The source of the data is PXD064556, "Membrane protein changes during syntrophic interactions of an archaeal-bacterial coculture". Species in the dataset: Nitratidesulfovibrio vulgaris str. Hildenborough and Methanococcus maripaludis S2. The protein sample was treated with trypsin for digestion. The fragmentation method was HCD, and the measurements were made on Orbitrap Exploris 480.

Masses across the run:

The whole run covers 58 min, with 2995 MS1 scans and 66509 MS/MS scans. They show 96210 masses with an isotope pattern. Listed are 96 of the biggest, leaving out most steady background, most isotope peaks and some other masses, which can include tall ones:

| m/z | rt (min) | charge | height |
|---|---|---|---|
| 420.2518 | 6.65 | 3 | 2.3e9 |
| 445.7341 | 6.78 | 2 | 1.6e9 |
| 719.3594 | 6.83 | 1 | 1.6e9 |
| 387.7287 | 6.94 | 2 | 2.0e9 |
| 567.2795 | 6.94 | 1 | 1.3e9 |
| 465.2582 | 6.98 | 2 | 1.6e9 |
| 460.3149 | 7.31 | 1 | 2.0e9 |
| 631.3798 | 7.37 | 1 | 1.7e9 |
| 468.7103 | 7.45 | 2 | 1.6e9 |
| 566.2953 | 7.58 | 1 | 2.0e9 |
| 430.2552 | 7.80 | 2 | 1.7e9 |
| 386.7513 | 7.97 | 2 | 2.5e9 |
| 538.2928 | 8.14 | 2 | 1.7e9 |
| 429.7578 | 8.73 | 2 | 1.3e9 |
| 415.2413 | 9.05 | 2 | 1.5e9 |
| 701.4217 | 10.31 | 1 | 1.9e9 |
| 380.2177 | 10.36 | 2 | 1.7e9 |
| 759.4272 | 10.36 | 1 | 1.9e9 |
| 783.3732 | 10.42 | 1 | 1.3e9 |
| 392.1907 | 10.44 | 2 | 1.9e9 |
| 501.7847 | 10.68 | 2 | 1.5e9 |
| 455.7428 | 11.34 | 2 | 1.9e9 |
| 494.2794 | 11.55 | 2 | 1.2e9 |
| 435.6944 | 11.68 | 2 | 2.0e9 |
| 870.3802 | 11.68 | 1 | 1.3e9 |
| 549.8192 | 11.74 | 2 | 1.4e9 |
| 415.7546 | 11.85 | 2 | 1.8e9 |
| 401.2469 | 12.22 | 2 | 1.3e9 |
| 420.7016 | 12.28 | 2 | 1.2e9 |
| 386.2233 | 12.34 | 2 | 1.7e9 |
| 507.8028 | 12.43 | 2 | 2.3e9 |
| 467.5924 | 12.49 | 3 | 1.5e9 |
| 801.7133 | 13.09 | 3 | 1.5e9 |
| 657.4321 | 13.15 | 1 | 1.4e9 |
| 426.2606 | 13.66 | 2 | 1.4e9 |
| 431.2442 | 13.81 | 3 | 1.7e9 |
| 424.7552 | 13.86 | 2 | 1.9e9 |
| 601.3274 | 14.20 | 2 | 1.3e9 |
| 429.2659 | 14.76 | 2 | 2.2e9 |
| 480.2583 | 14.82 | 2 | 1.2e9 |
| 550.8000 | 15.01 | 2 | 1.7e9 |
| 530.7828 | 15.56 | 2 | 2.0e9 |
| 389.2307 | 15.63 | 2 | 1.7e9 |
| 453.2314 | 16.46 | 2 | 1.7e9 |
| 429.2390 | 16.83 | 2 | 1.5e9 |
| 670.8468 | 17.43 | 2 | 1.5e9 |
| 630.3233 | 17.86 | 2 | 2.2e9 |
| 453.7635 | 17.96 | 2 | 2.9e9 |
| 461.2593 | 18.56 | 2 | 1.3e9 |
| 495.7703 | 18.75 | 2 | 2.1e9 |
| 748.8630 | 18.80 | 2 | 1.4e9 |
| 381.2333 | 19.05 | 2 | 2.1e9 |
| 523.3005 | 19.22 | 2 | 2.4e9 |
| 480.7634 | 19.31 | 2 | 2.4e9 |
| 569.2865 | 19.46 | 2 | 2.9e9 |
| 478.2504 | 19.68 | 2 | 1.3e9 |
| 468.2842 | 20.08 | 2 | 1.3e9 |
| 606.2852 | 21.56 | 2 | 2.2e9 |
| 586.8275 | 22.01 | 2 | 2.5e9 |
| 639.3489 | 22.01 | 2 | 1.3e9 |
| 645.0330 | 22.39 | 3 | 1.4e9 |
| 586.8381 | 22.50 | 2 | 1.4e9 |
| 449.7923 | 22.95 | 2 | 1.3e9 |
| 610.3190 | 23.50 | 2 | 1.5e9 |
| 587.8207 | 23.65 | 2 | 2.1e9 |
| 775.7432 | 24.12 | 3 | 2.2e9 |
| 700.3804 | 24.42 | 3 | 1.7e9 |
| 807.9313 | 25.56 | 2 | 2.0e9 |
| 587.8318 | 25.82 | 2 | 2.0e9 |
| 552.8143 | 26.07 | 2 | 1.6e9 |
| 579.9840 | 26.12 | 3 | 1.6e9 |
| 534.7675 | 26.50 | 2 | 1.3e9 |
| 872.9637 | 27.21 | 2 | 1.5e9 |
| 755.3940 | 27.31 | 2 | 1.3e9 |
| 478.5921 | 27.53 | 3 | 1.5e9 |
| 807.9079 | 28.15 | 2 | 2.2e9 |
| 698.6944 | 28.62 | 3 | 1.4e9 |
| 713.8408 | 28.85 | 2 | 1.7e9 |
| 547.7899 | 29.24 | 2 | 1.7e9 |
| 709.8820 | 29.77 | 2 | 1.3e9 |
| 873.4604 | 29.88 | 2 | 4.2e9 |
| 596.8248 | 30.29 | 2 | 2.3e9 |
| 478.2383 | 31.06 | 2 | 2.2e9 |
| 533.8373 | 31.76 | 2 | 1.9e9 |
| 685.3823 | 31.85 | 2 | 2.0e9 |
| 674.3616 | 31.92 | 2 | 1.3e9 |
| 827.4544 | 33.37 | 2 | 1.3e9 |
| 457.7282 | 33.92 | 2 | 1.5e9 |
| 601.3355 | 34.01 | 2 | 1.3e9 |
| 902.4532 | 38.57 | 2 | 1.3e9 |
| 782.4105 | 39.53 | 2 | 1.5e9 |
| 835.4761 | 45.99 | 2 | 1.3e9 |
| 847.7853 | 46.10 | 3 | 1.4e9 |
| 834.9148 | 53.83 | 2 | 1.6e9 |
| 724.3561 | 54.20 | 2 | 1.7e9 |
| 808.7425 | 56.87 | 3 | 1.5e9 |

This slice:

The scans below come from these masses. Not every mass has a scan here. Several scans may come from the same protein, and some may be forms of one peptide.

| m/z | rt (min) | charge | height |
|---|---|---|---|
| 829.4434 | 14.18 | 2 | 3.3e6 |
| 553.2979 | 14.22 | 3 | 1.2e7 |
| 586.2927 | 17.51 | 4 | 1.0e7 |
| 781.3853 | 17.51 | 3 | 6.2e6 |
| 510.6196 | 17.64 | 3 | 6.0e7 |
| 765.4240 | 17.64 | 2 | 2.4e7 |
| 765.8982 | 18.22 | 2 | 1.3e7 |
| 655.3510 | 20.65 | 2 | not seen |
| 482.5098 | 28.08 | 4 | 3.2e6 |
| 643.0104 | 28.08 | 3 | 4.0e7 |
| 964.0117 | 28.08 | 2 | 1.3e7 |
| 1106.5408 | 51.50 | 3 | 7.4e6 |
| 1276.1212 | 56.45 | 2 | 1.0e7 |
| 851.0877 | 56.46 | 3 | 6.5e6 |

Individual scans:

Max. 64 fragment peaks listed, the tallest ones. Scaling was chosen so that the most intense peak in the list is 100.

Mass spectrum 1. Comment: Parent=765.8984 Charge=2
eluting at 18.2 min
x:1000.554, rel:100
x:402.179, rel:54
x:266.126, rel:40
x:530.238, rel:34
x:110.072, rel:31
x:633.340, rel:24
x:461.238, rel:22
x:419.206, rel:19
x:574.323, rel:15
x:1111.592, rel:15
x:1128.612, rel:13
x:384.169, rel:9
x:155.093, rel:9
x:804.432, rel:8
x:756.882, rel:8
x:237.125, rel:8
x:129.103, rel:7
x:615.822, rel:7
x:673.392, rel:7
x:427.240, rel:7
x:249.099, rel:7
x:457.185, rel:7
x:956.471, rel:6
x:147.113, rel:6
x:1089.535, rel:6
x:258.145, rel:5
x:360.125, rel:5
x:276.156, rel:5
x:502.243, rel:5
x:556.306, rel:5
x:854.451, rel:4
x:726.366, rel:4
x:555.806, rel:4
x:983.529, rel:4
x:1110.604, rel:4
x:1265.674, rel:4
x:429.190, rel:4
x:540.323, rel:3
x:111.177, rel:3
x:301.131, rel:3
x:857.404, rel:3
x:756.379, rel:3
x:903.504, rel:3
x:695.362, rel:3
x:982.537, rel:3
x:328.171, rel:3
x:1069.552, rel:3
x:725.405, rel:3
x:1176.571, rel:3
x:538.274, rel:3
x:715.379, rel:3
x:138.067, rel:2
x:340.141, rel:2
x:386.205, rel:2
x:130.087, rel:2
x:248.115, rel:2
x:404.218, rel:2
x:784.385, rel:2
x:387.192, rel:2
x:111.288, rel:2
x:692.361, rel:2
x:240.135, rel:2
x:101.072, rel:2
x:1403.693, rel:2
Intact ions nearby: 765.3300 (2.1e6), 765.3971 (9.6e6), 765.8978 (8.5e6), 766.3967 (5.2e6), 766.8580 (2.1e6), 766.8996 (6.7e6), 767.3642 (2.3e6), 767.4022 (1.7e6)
Best match: TYHQPVMVIGQEK with an M+1 precursor, probability 99%
Protein: Acetyl-coenzyme A carboxylase carboxyl transferase subunits beta/alpha (DVU_2225, Q729X2, Nitratidesulfovibrio vulgaris)
Interpreted peaks: 101.072 imm Q | 110.072 imm H | 129.103 y1-18 | 130.087 y1-17 | 147.113 y1 | 237.125 a2 | 258.145 y2-18 | 266.126 internal HQ | 276.156 y2 | 301.131 internal YH | 328.171 internal PVM | 384.169 b3-18 | 386.205 y3-18 | 387.192 y3-17 | 402.179 b3 | 404.218 y3 | 427.240 internal PVMV | 429.190 internal YHQ | 461.238 y4 | 502.243 a4 | 530.238 b4 | 540.323 internal PVMVI | 555.806 y10-18(2+) | 556.306 y5-18 | 574.323 y5 | 633.340 y11(2+) | 673.392 y6 | 726.366 b6 | 756.882 parent-17(2+) | 804.432 y7 | 857.404 b7 | 903.504 y8 | 956.471 b8 | 982.537 y9-18 | 983.529 y9-17 | 1000.554 y9 | 1069.552 b9 | 1110.604 y10-18 | 1111.592 y10-17 | 1128.612 y10 | 1265.674 y11

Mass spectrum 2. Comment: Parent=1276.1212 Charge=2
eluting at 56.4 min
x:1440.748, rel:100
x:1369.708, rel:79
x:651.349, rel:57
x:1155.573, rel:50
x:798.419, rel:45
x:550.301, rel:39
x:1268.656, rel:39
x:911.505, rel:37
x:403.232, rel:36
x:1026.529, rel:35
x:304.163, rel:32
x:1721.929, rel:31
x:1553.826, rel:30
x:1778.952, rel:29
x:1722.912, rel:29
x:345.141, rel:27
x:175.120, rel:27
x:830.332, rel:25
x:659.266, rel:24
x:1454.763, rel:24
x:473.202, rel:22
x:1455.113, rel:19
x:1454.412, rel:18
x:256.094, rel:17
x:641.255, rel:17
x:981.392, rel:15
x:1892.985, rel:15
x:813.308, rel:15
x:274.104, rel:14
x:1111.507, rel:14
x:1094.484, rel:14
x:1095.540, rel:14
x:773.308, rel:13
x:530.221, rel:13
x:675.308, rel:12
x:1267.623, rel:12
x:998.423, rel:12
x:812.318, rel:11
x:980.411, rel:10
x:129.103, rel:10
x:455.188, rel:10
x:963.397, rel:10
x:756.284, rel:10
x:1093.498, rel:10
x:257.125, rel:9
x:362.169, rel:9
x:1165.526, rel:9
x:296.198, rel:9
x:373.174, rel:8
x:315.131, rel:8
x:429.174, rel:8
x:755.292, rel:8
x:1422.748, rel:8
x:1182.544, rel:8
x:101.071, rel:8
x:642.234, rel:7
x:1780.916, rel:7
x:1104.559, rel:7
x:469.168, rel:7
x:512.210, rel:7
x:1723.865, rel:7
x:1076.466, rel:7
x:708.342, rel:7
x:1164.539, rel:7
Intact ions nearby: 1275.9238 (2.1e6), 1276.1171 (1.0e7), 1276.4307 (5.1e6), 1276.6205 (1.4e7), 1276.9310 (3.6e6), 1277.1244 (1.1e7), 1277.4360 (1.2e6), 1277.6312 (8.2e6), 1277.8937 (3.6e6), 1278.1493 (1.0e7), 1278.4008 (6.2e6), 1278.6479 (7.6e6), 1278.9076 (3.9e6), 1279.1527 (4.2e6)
Best match: DTGAQGENGPALATLEDLFTFVER, probability 99%
Protein: Acetyl-coenzyme A carboxylase carboxyl transferase subunits beta/alpha (DVU_2225, Q729X2, Nitratidesulfovibrio vulgaris)
Interpreted peaks: 101.071 imm Q | 175.120 y1 | 256.094 b3-18 | 257.125 internal GAQ | 274.104 b3 | 304.163 y2 | 315.131 internal QGE | 345.141 b4 | 403.232 y3 | 429.174 internal QGEN | 455.188 b5-18 | 473.202 b5 | 512.210 b6-18 | 530.221 b6 | 550.301 y4 | 641.255 b7-18 | 642.234 b7-17 | 651.349 y5 | 659.266 b7 | 755.292 b8-18 | 756.284 b8-17 | 773.308 b8 | 798.419 y6 | 812.318 b9-18 | 813.308 b9-17 | 830.332 b9 | 911.505 y7 | 980.411 b11-18 | 981.392 b11-17 | 998.423 b11 | 1026.529 y8 | 1093.498 b12-18 | 1094.484 b12-17 | 1095.540 y20-17(2+) | 1111.507 b12 | 1155.573 y9 | 1164.539 b13-18 | 1165.526 b13-17 | 1182.544 b13 | 1267.623 parent-17(2+) | 1268.656 y10 | 1369.708 y11 | 1440.748 y12 | 1553.826 y13 | 1721.929 y15 | 1778.952 y16 | 1892.985 y17

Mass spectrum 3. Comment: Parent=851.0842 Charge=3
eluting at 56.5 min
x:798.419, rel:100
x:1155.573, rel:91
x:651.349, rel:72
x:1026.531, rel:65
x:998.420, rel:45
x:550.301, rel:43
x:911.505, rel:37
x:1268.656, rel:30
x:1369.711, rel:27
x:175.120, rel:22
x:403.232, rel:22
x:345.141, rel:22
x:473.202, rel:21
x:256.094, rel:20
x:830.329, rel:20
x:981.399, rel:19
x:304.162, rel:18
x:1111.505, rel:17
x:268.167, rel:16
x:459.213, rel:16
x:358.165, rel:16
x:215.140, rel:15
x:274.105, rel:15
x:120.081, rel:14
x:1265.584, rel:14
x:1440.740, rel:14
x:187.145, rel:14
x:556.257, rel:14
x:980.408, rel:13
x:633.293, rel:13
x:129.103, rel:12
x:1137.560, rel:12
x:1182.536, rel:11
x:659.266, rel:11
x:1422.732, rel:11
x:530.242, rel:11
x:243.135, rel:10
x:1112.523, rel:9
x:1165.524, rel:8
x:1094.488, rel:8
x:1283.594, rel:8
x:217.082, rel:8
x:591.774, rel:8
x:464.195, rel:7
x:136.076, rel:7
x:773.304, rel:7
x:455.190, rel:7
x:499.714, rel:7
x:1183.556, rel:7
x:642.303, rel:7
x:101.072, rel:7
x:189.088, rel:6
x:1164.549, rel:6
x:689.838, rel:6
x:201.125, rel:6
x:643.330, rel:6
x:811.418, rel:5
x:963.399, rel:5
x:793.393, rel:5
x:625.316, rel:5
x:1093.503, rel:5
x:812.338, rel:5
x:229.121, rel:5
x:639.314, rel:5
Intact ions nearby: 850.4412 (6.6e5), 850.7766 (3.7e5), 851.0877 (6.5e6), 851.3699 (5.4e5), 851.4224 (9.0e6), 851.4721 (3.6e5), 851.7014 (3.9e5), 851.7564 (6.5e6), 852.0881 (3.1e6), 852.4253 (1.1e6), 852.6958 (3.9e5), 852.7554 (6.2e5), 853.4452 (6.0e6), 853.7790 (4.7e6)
Same neutral mass as scan 2, at another charge and at about the same time. Recurring here: scan 2's y5, y6, y7, y8, y9, y10, y11 and y12.
Best match: DTGAQGENGPALATLEDLFTFVER, probability 99%
Protein: Acetyl-coenzyme A carboxylase carboxyl transferase subunits beta/alpha (DVU_2225, Q729X2, Nitratidesulfovibrio vulgaris)
Interpreted peaks: 101.072 imm Q | 120.081 imm F | 175.120 y1 | 187.145 internal TL-28 | 189.088 a2 | 201.125 internal DL-28 | 215.140 internal TL | 217.082 b2 | 229.121 internal DL | 243.135 internal LE | 256.094 b3-18 | 274.105 b3 | 304.162 y2 | 345.141 b4 | 358.165 internal LED | 403.232 y3 | 455.190 b5-18 | 459.213 internal TLED | 473.202 b5 | 550.301 y4 | 651.349 y5 | 659.266 b7 | 773.304 b8 | 798.419 y6 | 830.329 b9 | 911.505 y7 | 980.408 b11-18 | 981.399 b11-17 | 998.420 b11 | 1026.531 y8 | 1093.503 b12-18 | 1094.488 b12-17 | 1111.505 b12 | 1137.560 y9-18 | 1155.573 y9 | 1165.524 b13-17 | 1182.536 b13 | 1265.584 b14-18 | 1268.656 y10 | 1283.594 b14 | 1369.711 y11 | 1422.732 y12-18 | 1440.740 y12

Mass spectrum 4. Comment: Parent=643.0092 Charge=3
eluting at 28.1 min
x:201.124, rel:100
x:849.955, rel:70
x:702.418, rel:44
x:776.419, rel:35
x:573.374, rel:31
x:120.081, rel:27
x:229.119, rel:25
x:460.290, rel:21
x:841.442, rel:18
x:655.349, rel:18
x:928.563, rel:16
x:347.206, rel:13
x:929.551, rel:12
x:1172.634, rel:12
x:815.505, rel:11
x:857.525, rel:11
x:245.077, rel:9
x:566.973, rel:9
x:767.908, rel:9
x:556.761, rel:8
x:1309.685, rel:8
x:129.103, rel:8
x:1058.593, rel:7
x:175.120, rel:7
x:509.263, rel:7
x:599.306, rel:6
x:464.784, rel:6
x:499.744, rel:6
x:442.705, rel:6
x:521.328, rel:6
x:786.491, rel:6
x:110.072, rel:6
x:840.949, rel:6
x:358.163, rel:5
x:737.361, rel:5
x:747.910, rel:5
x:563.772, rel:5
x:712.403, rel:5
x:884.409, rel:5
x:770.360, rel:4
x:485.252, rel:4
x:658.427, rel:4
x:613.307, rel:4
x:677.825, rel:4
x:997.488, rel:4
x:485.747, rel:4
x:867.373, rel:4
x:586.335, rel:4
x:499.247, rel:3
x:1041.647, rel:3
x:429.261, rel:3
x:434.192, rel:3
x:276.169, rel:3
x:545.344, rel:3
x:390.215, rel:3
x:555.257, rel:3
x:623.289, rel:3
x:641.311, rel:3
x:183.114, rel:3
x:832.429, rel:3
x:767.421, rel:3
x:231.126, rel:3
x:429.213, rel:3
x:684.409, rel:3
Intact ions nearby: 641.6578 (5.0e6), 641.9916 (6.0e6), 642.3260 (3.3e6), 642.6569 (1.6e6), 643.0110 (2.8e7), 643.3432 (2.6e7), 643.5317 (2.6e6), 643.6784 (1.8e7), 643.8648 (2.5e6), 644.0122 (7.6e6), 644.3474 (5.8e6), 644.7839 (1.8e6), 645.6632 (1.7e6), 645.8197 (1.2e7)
Best match: DIFGGKHNENIELLATR, probability 99%
Protein: Acetyl-coenzyme A carboxylase carboxyl transferase subunits beta/alpha (DVU_2225, Q729X2, Nitratidesulfovibrio vulgaris)
Interpreted peaks: 110.072 imm H | 120.081 imm F | 175.120 y1 | 201.124 a2 | 229.119 b2 | 276.169 y2 | 347.206 y3 | 390.215 internal FGGK | 460.290 y4 | 499.744 b9(2+) | 556.761 b10(2+) | 566.973 y15(3+) | 573.374 y5 | 613.307 b11(2+) | 655.349 y11(2+) | 677.825 b12(2+) | 684.409 y6-18 | 702.418 y6 | 747.910 y13(2+) | 767.421 y14-18(2+) | 767.908 y14-17(2+) | 776.419 y14(2+) | 815.505 y7 | 840.949 y15-18(2+) | 841.442 y15-17(2+) | 849.955 y15(2+) | 929.551 y8 | 1058.593 y9 | 1172.634 y10 | 1309.685 y11

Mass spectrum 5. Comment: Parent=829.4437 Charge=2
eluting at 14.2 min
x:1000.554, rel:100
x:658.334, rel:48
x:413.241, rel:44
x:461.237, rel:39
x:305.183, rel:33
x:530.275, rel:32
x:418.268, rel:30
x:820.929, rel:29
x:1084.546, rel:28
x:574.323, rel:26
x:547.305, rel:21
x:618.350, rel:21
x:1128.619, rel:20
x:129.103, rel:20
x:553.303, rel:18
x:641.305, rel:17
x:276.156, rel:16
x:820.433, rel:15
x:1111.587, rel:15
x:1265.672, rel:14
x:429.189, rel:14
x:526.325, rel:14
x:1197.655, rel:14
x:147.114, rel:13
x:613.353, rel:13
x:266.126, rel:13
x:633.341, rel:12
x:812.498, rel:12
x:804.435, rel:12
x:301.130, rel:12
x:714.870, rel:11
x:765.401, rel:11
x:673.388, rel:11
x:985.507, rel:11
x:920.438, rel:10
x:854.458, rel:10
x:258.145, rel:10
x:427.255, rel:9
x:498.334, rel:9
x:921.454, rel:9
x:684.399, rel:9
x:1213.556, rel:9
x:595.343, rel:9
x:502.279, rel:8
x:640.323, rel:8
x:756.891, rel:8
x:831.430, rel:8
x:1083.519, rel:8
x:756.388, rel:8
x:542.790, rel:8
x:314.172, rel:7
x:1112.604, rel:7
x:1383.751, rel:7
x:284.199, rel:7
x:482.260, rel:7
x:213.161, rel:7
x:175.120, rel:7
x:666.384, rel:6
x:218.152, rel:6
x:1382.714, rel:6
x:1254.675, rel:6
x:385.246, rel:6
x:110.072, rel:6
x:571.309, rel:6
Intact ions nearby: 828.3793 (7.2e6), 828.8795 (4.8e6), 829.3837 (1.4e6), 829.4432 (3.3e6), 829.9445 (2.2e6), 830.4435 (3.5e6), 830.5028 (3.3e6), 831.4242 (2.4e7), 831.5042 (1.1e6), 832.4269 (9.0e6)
Best match: KTYHQPVMVIGQEK, probability 99%
Protein: Acetyl-coenzyme A carboxylase carboxyl transferase subunits beta/alpha (DVU_2225, Q729X2, Nitratidesulfovibrio vulgaris)
Interpreted peaks: 110.072 imm H | 129.103 y1-18 | 147.114 y1 | 213.161 internal VI | 258.145 y2-18 | 266.126 internal HQ | 276.156 y2 | 301.130 internal YH | 429.189 internal YHQ | 461.237 y4 | 502.279 a4 | 530.275 b4 | 542.790 b9(2+) | 574.323 y5 | 633.341 y11(2+) | 640.323 b5-18 | 641.305 b5-17 | 658.334 b5 | 673.388 y6 | 714.870 y12(2+) | 756.388 b13(2+) | 756.891 y13-17(2+) | 765.401 y13(2+) | 804.435 y7 | 820.433 parent-18(2+) | 820.929 parent-17(2+) | 854.458 b7 | 985.507 b8 | 1000.554 y9 | 1111.587 y10-17 | 1128.619 y10 | 1197.655 b10 | 1254.675 b11 | 1265.672 y11 | 1382.714 b12

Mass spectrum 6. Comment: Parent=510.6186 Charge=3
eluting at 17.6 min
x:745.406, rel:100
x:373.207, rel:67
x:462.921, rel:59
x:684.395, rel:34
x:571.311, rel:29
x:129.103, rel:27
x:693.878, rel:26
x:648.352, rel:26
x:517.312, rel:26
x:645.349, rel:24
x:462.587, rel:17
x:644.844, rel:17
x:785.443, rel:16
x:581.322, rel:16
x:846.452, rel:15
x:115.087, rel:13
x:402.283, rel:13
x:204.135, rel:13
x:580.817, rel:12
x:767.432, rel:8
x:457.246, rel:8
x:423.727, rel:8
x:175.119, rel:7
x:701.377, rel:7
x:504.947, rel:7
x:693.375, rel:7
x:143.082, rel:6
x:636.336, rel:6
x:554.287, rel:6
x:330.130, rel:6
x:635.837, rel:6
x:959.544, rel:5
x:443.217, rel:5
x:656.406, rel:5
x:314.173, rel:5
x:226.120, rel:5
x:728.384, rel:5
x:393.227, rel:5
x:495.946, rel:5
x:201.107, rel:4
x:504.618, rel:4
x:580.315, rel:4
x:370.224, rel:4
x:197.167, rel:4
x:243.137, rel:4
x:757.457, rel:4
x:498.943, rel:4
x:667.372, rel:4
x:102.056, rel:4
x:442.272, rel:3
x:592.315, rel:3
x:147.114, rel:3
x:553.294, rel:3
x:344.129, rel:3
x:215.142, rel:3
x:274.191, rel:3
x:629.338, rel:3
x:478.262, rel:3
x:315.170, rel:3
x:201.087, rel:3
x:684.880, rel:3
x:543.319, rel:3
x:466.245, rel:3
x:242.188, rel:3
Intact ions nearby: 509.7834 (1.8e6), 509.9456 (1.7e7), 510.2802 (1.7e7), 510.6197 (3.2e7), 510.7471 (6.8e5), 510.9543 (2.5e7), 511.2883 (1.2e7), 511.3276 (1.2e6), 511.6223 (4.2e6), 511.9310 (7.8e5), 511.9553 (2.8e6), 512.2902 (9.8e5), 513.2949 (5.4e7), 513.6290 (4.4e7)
Best match: KLEAELTPMDKVR, probability 99%
Protein: Acetyl-coenzyme A carboxylase carboxyl transferase subunits beta/alpha (DVU_2225, Q729X2, Nitratidesulfovibrio vulgaris)
Interpreted peaks: 102.056 imm E | 175.119 y1 | 201.087 internal EA | 215.142 internal LT | 242.188 b2 | 243.137 internal LE | 274.191 y2 | 314.173 internal LEA | 330.130 internal EAE | 344.129 internal PMD | 373.207 y6(2+) | 393.227 b7(2+) | 402.283 y3 | 423.727 y7(2+) | 442.272 b4 | 443.217 internal LEAE | 504.618 parent-18(3+) | 504.947 parent-17(3+) | 517.312 y4 | 543.319 a5 | 553.294 b5-18 | 554.287 b5-17 | 571.311 b5 | 580.315 y10(2+) | 635.837 y11-18(2+) | 636.336 y11-18(2+) isotope | 644.844 y11(2+) | 645.349 y11(2+) isotope | 648.352 y5 | 667.372 b6-17 | 684.395 b6 | 701.377 y12(2+) | 728.384 y6-17 | 745.406 y6 | 767.432 b7-18 | 785.443 b7 | 846.452 y7 | 959.544 y8

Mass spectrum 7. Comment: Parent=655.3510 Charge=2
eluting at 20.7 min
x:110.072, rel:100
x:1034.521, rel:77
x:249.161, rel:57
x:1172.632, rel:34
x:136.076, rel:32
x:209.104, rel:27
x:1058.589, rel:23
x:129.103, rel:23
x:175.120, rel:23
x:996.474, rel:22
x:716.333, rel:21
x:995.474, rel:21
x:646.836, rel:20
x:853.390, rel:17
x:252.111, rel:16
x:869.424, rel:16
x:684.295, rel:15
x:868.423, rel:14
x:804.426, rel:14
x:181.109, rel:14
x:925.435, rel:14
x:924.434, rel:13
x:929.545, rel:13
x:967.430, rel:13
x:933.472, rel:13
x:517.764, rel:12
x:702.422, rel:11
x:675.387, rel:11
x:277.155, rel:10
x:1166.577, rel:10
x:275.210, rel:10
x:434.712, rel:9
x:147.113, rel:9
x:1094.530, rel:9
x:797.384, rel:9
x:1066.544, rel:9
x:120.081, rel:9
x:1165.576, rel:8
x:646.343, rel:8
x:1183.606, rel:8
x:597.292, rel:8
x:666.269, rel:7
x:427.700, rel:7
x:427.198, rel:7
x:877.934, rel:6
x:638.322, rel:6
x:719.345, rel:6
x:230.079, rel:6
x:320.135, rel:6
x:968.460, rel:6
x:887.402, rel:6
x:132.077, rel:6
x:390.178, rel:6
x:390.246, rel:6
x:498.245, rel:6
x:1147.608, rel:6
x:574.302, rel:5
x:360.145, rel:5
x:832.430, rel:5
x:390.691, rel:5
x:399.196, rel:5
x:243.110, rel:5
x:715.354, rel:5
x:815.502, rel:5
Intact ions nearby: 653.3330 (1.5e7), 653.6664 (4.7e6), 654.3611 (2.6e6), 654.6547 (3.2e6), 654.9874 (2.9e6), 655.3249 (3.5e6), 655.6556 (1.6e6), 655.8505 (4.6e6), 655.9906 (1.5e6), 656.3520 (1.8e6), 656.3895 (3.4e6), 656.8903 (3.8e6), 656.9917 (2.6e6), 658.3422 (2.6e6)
Relative to scan 4, this peptide measures about 617.32 Da lighter. The peaks in common include that scan's y1, y6, y7, y8, y9 and y10.
Best match: HNENIELLATR, probability 99%
Protein: Acetyl-coenzyme A carboxylase carboxyl transferase subunits beta/alpha (DVU_2225, Q729X2, Nitratidesulfovibrio vulgaris)
Interpreted peaks: 110.072 imm H | 175.120 y1 | 252.111 b2 | 517.764 b9(2+) | 646.343 parent-18(2+) | 646.836 parent-17(2+) | 702.422 y6 | 815.502 y7 | 929.545 y8 | 1058.589 y9 | 1172.632 y10

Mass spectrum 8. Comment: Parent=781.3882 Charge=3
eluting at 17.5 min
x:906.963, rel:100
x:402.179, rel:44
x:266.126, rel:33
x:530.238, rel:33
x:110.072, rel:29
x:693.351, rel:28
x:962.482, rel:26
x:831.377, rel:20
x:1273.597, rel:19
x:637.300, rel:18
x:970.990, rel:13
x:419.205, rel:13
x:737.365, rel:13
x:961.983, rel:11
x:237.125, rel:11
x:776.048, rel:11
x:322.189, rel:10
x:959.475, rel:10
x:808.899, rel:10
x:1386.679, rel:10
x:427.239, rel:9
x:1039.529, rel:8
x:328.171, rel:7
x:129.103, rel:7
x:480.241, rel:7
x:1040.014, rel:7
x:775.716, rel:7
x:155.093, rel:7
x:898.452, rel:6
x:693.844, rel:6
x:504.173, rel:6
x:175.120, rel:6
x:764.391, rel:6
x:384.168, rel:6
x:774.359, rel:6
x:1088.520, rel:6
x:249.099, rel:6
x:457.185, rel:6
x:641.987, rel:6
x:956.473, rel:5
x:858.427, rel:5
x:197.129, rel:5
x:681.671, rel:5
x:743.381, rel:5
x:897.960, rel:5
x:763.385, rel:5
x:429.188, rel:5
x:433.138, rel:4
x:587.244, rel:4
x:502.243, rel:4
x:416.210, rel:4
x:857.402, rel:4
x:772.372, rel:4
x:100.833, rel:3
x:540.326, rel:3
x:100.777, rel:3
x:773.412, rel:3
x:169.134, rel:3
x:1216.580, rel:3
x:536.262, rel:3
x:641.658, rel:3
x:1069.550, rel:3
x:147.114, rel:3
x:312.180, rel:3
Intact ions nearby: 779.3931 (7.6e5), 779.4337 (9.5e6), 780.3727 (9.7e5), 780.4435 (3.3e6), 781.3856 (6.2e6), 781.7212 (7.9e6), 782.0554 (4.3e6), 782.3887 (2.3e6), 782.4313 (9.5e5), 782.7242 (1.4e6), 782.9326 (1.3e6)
Best match: TYHQPVMVIGQEKGHGEEFR, probability 99%
Protein: Acetyl-coenzyme A carboxylase carboxyl transferase subunits beta/alpha (DVU_2225, Q729X2, Nitratidesulfovibrio vulgaris)
Interpreted peaks: 110.072 imm H | 169.134 internal PV-28 | 175.120 y1 | 197.129 internal PV | 237.125 a2 | 266.126 internal HQ | 322.189 y2 | 328.171 internal PVM | 384.168 b3-18 | 402.179 b3 | 427.239 internal PVMV | 429.188 internal YHQ | 480.241 y8(2+) | 502.243 a4 | 530.238 b4 | 540.326 internal PVMVI | 637.300 y5 | 693.351 y18(3+) | 693.844 y12(2+) | 743.381 y13(2+) | 774.359 y6 | 775.716 parent-17(3+) | 776.048 parent-17(3+) isotope | 808.899 y14(2+) | 831.377 y7 | 857.402 b7 | 858.427 y15(2+) | 897.960 y16-18(2+) | 898.452 y16-17(2+) | 906.963 y16(2+) | 956.473 b8 | 959.475 y8 | 961.983 y17-18(2+) | 962.482 y17-17(2+) | 970.990 y17(2+) | 1039.529 y18(2+) | 1069.550 b9 | 1088.520 y9 | 1216.580 y10 | 1273.597 y11 | 1386.679 y12

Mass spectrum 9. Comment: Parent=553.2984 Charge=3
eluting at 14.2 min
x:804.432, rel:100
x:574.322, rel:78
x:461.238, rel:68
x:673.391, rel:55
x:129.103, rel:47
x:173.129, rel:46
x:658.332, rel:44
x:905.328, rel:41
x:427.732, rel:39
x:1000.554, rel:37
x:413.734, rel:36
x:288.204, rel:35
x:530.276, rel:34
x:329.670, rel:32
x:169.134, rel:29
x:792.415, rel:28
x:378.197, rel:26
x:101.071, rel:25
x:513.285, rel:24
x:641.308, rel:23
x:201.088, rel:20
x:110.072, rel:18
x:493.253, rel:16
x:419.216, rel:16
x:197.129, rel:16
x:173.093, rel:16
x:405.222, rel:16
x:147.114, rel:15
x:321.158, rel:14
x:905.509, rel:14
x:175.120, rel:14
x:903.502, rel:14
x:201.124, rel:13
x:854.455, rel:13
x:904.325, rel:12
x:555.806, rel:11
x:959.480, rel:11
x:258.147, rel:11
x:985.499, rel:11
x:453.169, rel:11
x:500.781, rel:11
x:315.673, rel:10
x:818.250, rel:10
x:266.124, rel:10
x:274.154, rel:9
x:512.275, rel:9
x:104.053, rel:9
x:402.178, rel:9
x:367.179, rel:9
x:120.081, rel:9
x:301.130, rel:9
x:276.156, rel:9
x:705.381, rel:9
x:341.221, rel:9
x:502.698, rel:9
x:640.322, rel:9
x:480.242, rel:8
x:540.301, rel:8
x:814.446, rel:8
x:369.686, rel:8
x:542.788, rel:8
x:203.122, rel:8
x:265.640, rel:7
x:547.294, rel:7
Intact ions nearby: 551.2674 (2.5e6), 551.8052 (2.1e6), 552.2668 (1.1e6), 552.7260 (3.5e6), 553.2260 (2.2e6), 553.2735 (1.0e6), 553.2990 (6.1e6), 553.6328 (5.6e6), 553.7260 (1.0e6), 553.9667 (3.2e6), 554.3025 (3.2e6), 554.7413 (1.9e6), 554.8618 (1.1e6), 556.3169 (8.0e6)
Same neutral mass as scan 5, in a different charge state and at about the same time. Recurring here: that scan's b9(2+), y1, y2, y4, y5, y6, y7 and y9.
Best match: KTYHQPVMVIGQEK, probability 99%
Protein: Acetyl-coenzyme A carboxylase carboxyl transferase subunits beta/alpha (DVU_2225, Q729X2, Nitratidesulfovibrio vulgaris)
Interpreted peaks: 101.071 imm Q | 104.053 imm M | 110.072 imm H | 129.103 y1-18 | 147.114 y1 | 169.134 internal PV-28 | 197.129 internal PV | 258.147 y2-18 | 265.640 b4(2+) | 266.124 internal HQ | 276.156 y2 | 301.130 internal YH | 321.158 b5-17(2+) | 329.670 b5(2+) | 369.686 b6-17(2+) | 378.197 b6(2+) | 402.178 internal TYH | 419.216 b7-17(2+) | 427.732 b7(2+) | 461.238 y4 | 493.253 b8(2+) | 500.781 y9(2+) | 530.276 b4 | 542.788 b9(2+) | 547.294 parent-18(3+) | 555.806 y10-18(2+) | 574.322 y5 | 640.322 b5-18 | 641.308 b5-17 | 658.332 b5 | 673.391 y6 | 804.432 y7 | 854.455 b7 | 903.502 y8 | 985.499 b8 | 1000.554 y9

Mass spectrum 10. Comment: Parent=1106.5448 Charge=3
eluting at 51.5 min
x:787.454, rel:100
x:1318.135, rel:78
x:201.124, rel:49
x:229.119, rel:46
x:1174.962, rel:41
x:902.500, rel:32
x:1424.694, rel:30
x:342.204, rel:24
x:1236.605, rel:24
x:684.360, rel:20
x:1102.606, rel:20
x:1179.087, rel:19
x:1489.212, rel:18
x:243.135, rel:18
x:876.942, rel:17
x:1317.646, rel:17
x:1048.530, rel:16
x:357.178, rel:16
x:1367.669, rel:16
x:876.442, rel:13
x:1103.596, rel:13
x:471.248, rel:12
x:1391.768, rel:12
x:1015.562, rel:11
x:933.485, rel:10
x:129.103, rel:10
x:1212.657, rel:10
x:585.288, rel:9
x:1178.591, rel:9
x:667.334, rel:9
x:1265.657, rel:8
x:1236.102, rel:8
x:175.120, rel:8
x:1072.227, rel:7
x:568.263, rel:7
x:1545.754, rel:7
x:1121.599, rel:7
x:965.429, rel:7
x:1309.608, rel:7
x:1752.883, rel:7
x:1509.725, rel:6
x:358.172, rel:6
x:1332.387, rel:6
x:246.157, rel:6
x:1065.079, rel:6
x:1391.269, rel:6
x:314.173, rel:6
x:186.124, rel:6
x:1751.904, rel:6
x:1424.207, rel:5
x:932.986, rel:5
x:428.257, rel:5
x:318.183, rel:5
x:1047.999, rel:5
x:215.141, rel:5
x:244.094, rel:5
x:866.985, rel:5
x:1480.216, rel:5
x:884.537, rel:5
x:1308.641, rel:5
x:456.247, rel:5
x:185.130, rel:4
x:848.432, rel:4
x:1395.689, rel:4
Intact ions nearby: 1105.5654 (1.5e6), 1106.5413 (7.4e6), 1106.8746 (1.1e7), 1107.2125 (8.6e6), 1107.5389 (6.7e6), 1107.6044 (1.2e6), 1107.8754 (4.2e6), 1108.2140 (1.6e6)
Best match: DILENVYDNFTEIGGKDEYSIDPSMLIAR, probability 99%
Protein: Acetyl-coenzyme A carboxylase carboxyl transferase subunits beta/alpha (DVU_2225, Q729X2, Nitratidesulfovibrio vulgaris)
Interpreted peaks: 175.120 y1 | 185.130 internal IA | 186.124 internal GK | 201.124 a2 | 215.141 internal LE-28 | 229.119 b2 | 243.135 internal LE | 244.094 internal EN | 246.157 y2 | 342.204 b3 | 357.178 internal LEN | 358.172 internal GGKD | 456.247 internal LENV | 471.248 b4 | 568.263 b5-17 | 585.288 b5 | 667.334 b6-17 | 684.360 b6 | 787.454 y7 | 876.442 y16(2+) | 876.942 y16(2+) isotope | 932.986 y17(2+) | 933.485 y17(2+) isotope | 1015.562 y9 | 1102.606 y10 | 1178.591 y21(2+) | 1179.087 y21(2+) isotope | 1236.102 y22(2+) | 1236.605 y22(2+) isotope | 1265.657 y11 | 1308.641 y23-18(2+) | 1317.646 y23(2+) | 1424.207 y25(2+) | 1480.216 y26-17(2+) | 1509.725 y13 | 1751.904 y16

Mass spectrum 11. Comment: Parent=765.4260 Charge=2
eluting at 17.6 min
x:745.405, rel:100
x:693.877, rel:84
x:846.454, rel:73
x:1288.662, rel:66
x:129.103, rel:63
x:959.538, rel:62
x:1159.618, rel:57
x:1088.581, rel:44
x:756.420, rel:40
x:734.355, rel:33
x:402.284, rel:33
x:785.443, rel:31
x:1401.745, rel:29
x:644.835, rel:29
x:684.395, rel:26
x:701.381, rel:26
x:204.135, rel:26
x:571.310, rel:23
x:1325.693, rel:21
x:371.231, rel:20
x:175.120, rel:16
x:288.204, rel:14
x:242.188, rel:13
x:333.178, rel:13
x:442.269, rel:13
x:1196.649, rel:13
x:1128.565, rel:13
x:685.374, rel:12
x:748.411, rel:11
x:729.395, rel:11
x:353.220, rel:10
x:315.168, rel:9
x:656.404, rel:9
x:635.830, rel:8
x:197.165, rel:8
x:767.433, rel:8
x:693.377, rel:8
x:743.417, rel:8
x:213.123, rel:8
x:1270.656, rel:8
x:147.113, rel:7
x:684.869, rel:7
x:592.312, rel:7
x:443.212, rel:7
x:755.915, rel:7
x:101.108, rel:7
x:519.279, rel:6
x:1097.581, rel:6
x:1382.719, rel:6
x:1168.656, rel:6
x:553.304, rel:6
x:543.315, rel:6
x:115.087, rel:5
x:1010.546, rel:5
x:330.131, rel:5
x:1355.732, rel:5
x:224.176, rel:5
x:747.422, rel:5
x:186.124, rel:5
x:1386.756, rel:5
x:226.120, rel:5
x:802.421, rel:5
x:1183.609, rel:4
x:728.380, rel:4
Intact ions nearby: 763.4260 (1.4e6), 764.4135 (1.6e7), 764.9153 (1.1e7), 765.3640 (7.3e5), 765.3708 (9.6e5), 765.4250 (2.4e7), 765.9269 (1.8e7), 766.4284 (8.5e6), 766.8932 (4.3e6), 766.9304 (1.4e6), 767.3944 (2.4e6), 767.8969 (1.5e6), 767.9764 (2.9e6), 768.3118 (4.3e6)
The same neutral mass as scan 6, at another charge and at about the same time. Shared peaks include that scan's b7, y1, y3, y6, y7, y8, y11(2+) and y12(2+).
Best match: KLEAELTPMDKVR, probability 99%
Protein: Acetyl-coenzyme A carboxylase carboxyl transferase subunits beta/alpha (DVU_2225, Q729X2, Nitratidesulfovibrio vulgaris)
Interpreted peaks: 101.108 a1 | 175.120 y1 | 224.176 b2-18 | 242.188 b2 | 330.131 internal EAE | 353.220 b3-18 | 371.231 b3 | 402.284 y3 | 442.269 b4 | 543.315 a5 | 553.304 b5-18 | 571.310 b5 | 635.830 y11-18(2+) | 644.835 y11(2+) | 656.404 a6 | 684.395 b6 | 701.381 y12(2+) | 728.380 y6-17 | 745.405 y6 | 756.420 parent-18(2+) | 767.433 b7-18 | 785.443 b7 | 846.454 y7 | 959.538 y8 | 1088.581 y9 | 1128.565 b10 | 1159.618 y10 | 1270.656 y11-18 | 1288.662 y11 | 1355.732 b12 | 1401.745 y12

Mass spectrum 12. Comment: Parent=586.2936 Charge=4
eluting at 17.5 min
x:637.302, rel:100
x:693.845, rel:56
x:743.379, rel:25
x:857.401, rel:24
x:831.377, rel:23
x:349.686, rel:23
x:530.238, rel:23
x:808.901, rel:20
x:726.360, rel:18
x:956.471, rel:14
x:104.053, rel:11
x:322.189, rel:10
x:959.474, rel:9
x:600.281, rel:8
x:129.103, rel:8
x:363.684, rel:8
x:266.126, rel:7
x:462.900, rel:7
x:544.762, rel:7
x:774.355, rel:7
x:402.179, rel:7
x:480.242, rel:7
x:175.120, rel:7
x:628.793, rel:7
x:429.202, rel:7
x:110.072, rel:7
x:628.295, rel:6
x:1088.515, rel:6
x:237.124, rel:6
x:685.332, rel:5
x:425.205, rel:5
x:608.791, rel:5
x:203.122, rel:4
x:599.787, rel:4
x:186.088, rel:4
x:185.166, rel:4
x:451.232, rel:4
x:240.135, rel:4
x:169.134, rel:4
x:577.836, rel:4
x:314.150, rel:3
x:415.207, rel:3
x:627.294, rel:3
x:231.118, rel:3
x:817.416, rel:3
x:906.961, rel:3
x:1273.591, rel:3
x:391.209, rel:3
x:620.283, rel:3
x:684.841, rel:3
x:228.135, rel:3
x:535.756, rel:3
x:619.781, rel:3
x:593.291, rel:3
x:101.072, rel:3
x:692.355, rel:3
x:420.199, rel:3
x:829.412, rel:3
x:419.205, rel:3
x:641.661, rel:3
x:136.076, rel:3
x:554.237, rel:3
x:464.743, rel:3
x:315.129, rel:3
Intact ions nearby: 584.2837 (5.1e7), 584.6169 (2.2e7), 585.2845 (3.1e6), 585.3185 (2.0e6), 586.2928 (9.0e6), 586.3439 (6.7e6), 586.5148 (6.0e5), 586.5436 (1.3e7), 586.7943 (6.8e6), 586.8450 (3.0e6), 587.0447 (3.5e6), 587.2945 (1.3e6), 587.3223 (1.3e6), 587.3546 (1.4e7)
Same neutral mass as scan 8, at another charge and at about the same time. Recurring here: scan 8's y8, y8(2+), y9, y11, y12(2+), y13(2+), y14(2+) and y16(2+).
Best match: TYHQPVMVIGQEKGHGEEFR, probability 99%
Protein: Acetyl-coenzyme A carboxylase carboxyl transferase subunits beta/alpha (DVU_2225, Q729X2, Nitratidesulfovibrio vulgaris)
Interpreted peaks: 101.072 imm Q | 104.053 imm M | 110.072 imm H | 136.076 imm Y | 175.120 y1 | 186.088 internal GQ | 203.122 internal VM-28 | 231.118 internal VM | 237.124 a2 | 266.126 internal HQ | 314.150 b5(2+) | 315.129 internal GQE | 322.189 y2 | 363.684 b6(2+) | 402.179 b3 | 420.199 b7-18(2+) | 425.205 y11(3+) | 429.202 b7(2+) | 451.232 y3 | 462.900 y12(3+) | 480.242 y8(2+) | 530.238 b4 | 535.756 y9-18(2+) | 544.762 y9(2+) | 599.787 y10-18(2+) | 600.281 y10-17(2+) | 608.791 y10(2+) | 627.294 b5 | 628.295 y11-18(2+) | 628.793 y11-17(2+) | 637.302 y5 | 684.841 y12-18(2+) | 685.332 y12-17(2+) | 693.845 y12(2+) | 726.360 b6 | 743.379 y13(2+) | 774.355 y6 | 808.901 y14(2+) | 829.412 a7 | 831.377 y7 | 857.401 b7 | 906.961 y16(2+) | 956.471 b8 | 959.474 y8 | 1088.515 y9 | 1273.591 y11

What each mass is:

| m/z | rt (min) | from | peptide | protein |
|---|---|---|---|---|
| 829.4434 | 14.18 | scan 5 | KTYHQPVMVIGQEK | Acetyl-coenzyme A carboxylase carboxyl transferase subunits beta/alpha (Q729X2) |
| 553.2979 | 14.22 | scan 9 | KTYHQPVMVIGQEK | Acetyl-coenzyme A carboxylase carboxyl transferase subunits beta/alpha (Q729X2) |
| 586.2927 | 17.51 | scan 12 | TYHQPVMVIGQEKGHGEEFR | Acetyl-coenzyme A carboxylase carboxyl transferase subunits beta/alpha (Q729X2) |
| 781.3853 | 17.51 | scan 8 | TYHQPVMVIGQEKGHGEEFR | Acetyl-coenzyme A carboxylase carboxyl transferase subunits beta/alpha (Q729X2) |
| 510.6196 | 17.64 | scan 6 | KLEAELTPMDKVR | Acetyl-coenzyme A carboxylase carboxyl transferase subunits beta/alpha (Q729X2) |
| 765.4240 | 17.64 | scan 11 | KLEAELTPMDKVR | Acetyl-coenzyme A carboxylase carboxyl transferase subunits beta/alpha (Q729X2) |
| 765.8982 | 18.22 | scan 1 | TYHQPVMVIGQEK with an M+1 precursor | Acetyl-coenzyme A carboxylase carboxyl transferase subunits beta/alpha (Q729X2) |
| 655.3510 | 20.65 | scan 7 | HNENIELLATR | Acetyl-coenzyme A carboxylase carboxyl transferase subunits beta/alpha (Q729X2) |
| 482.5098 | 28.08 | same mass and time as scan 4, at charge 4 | DIFGGKHNENIELLATR | Acetyl-coenzyme A carboxylase carboxyl transferase subunits beta/alpha (Q729X2) |
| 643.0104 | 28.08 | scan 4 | DIFGGKHNENIELLATR | Acetyl-coenzyme A carboxylase carboxyl transferase subunits beta/alpha (Q729X2) |
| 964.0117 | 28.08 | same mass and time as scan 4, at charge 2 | DIFGGKHNENIELLATR | Acetyl-coenzyme A carboxylase carboxyl transferase subunits beta/alpha (Q729X2) |
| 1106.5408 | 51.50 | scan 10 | DILENVYDNFTEIGGKDEYSIDPSMLIAR | Acetyl-coenzyme A carboxylase carboxyl transferase subunits beta/alpha (Q729X2) |
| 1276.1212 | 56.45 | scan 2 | DTGAQGENGPALATLEDLFTFVER | Acetyl-coenzyme A carboxylase carboxyl transferase subunits beta/alpha (Q729X2) |
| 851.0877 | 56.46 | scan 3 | DTGAQGENGPALATLEDLFTFVER | Acetyl-coenzyme A carboxylase carboxyl transferase subunits beta/alpha (Q729X2) |

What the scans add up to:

- Scans 1, 2, 3, 4, 5, 6, 7, 8, 9, 10, 11 and 12: 8 peptides of Acetyl-coenzyme A carboxylase carboxyl transferase subunits beta/alpha (DVU_2225, Q729X2, Nitratidesulfovibrio vulgaris). These scans cover residues 19-35, 43-79, 91-119 and 129-149 of its 751 residues.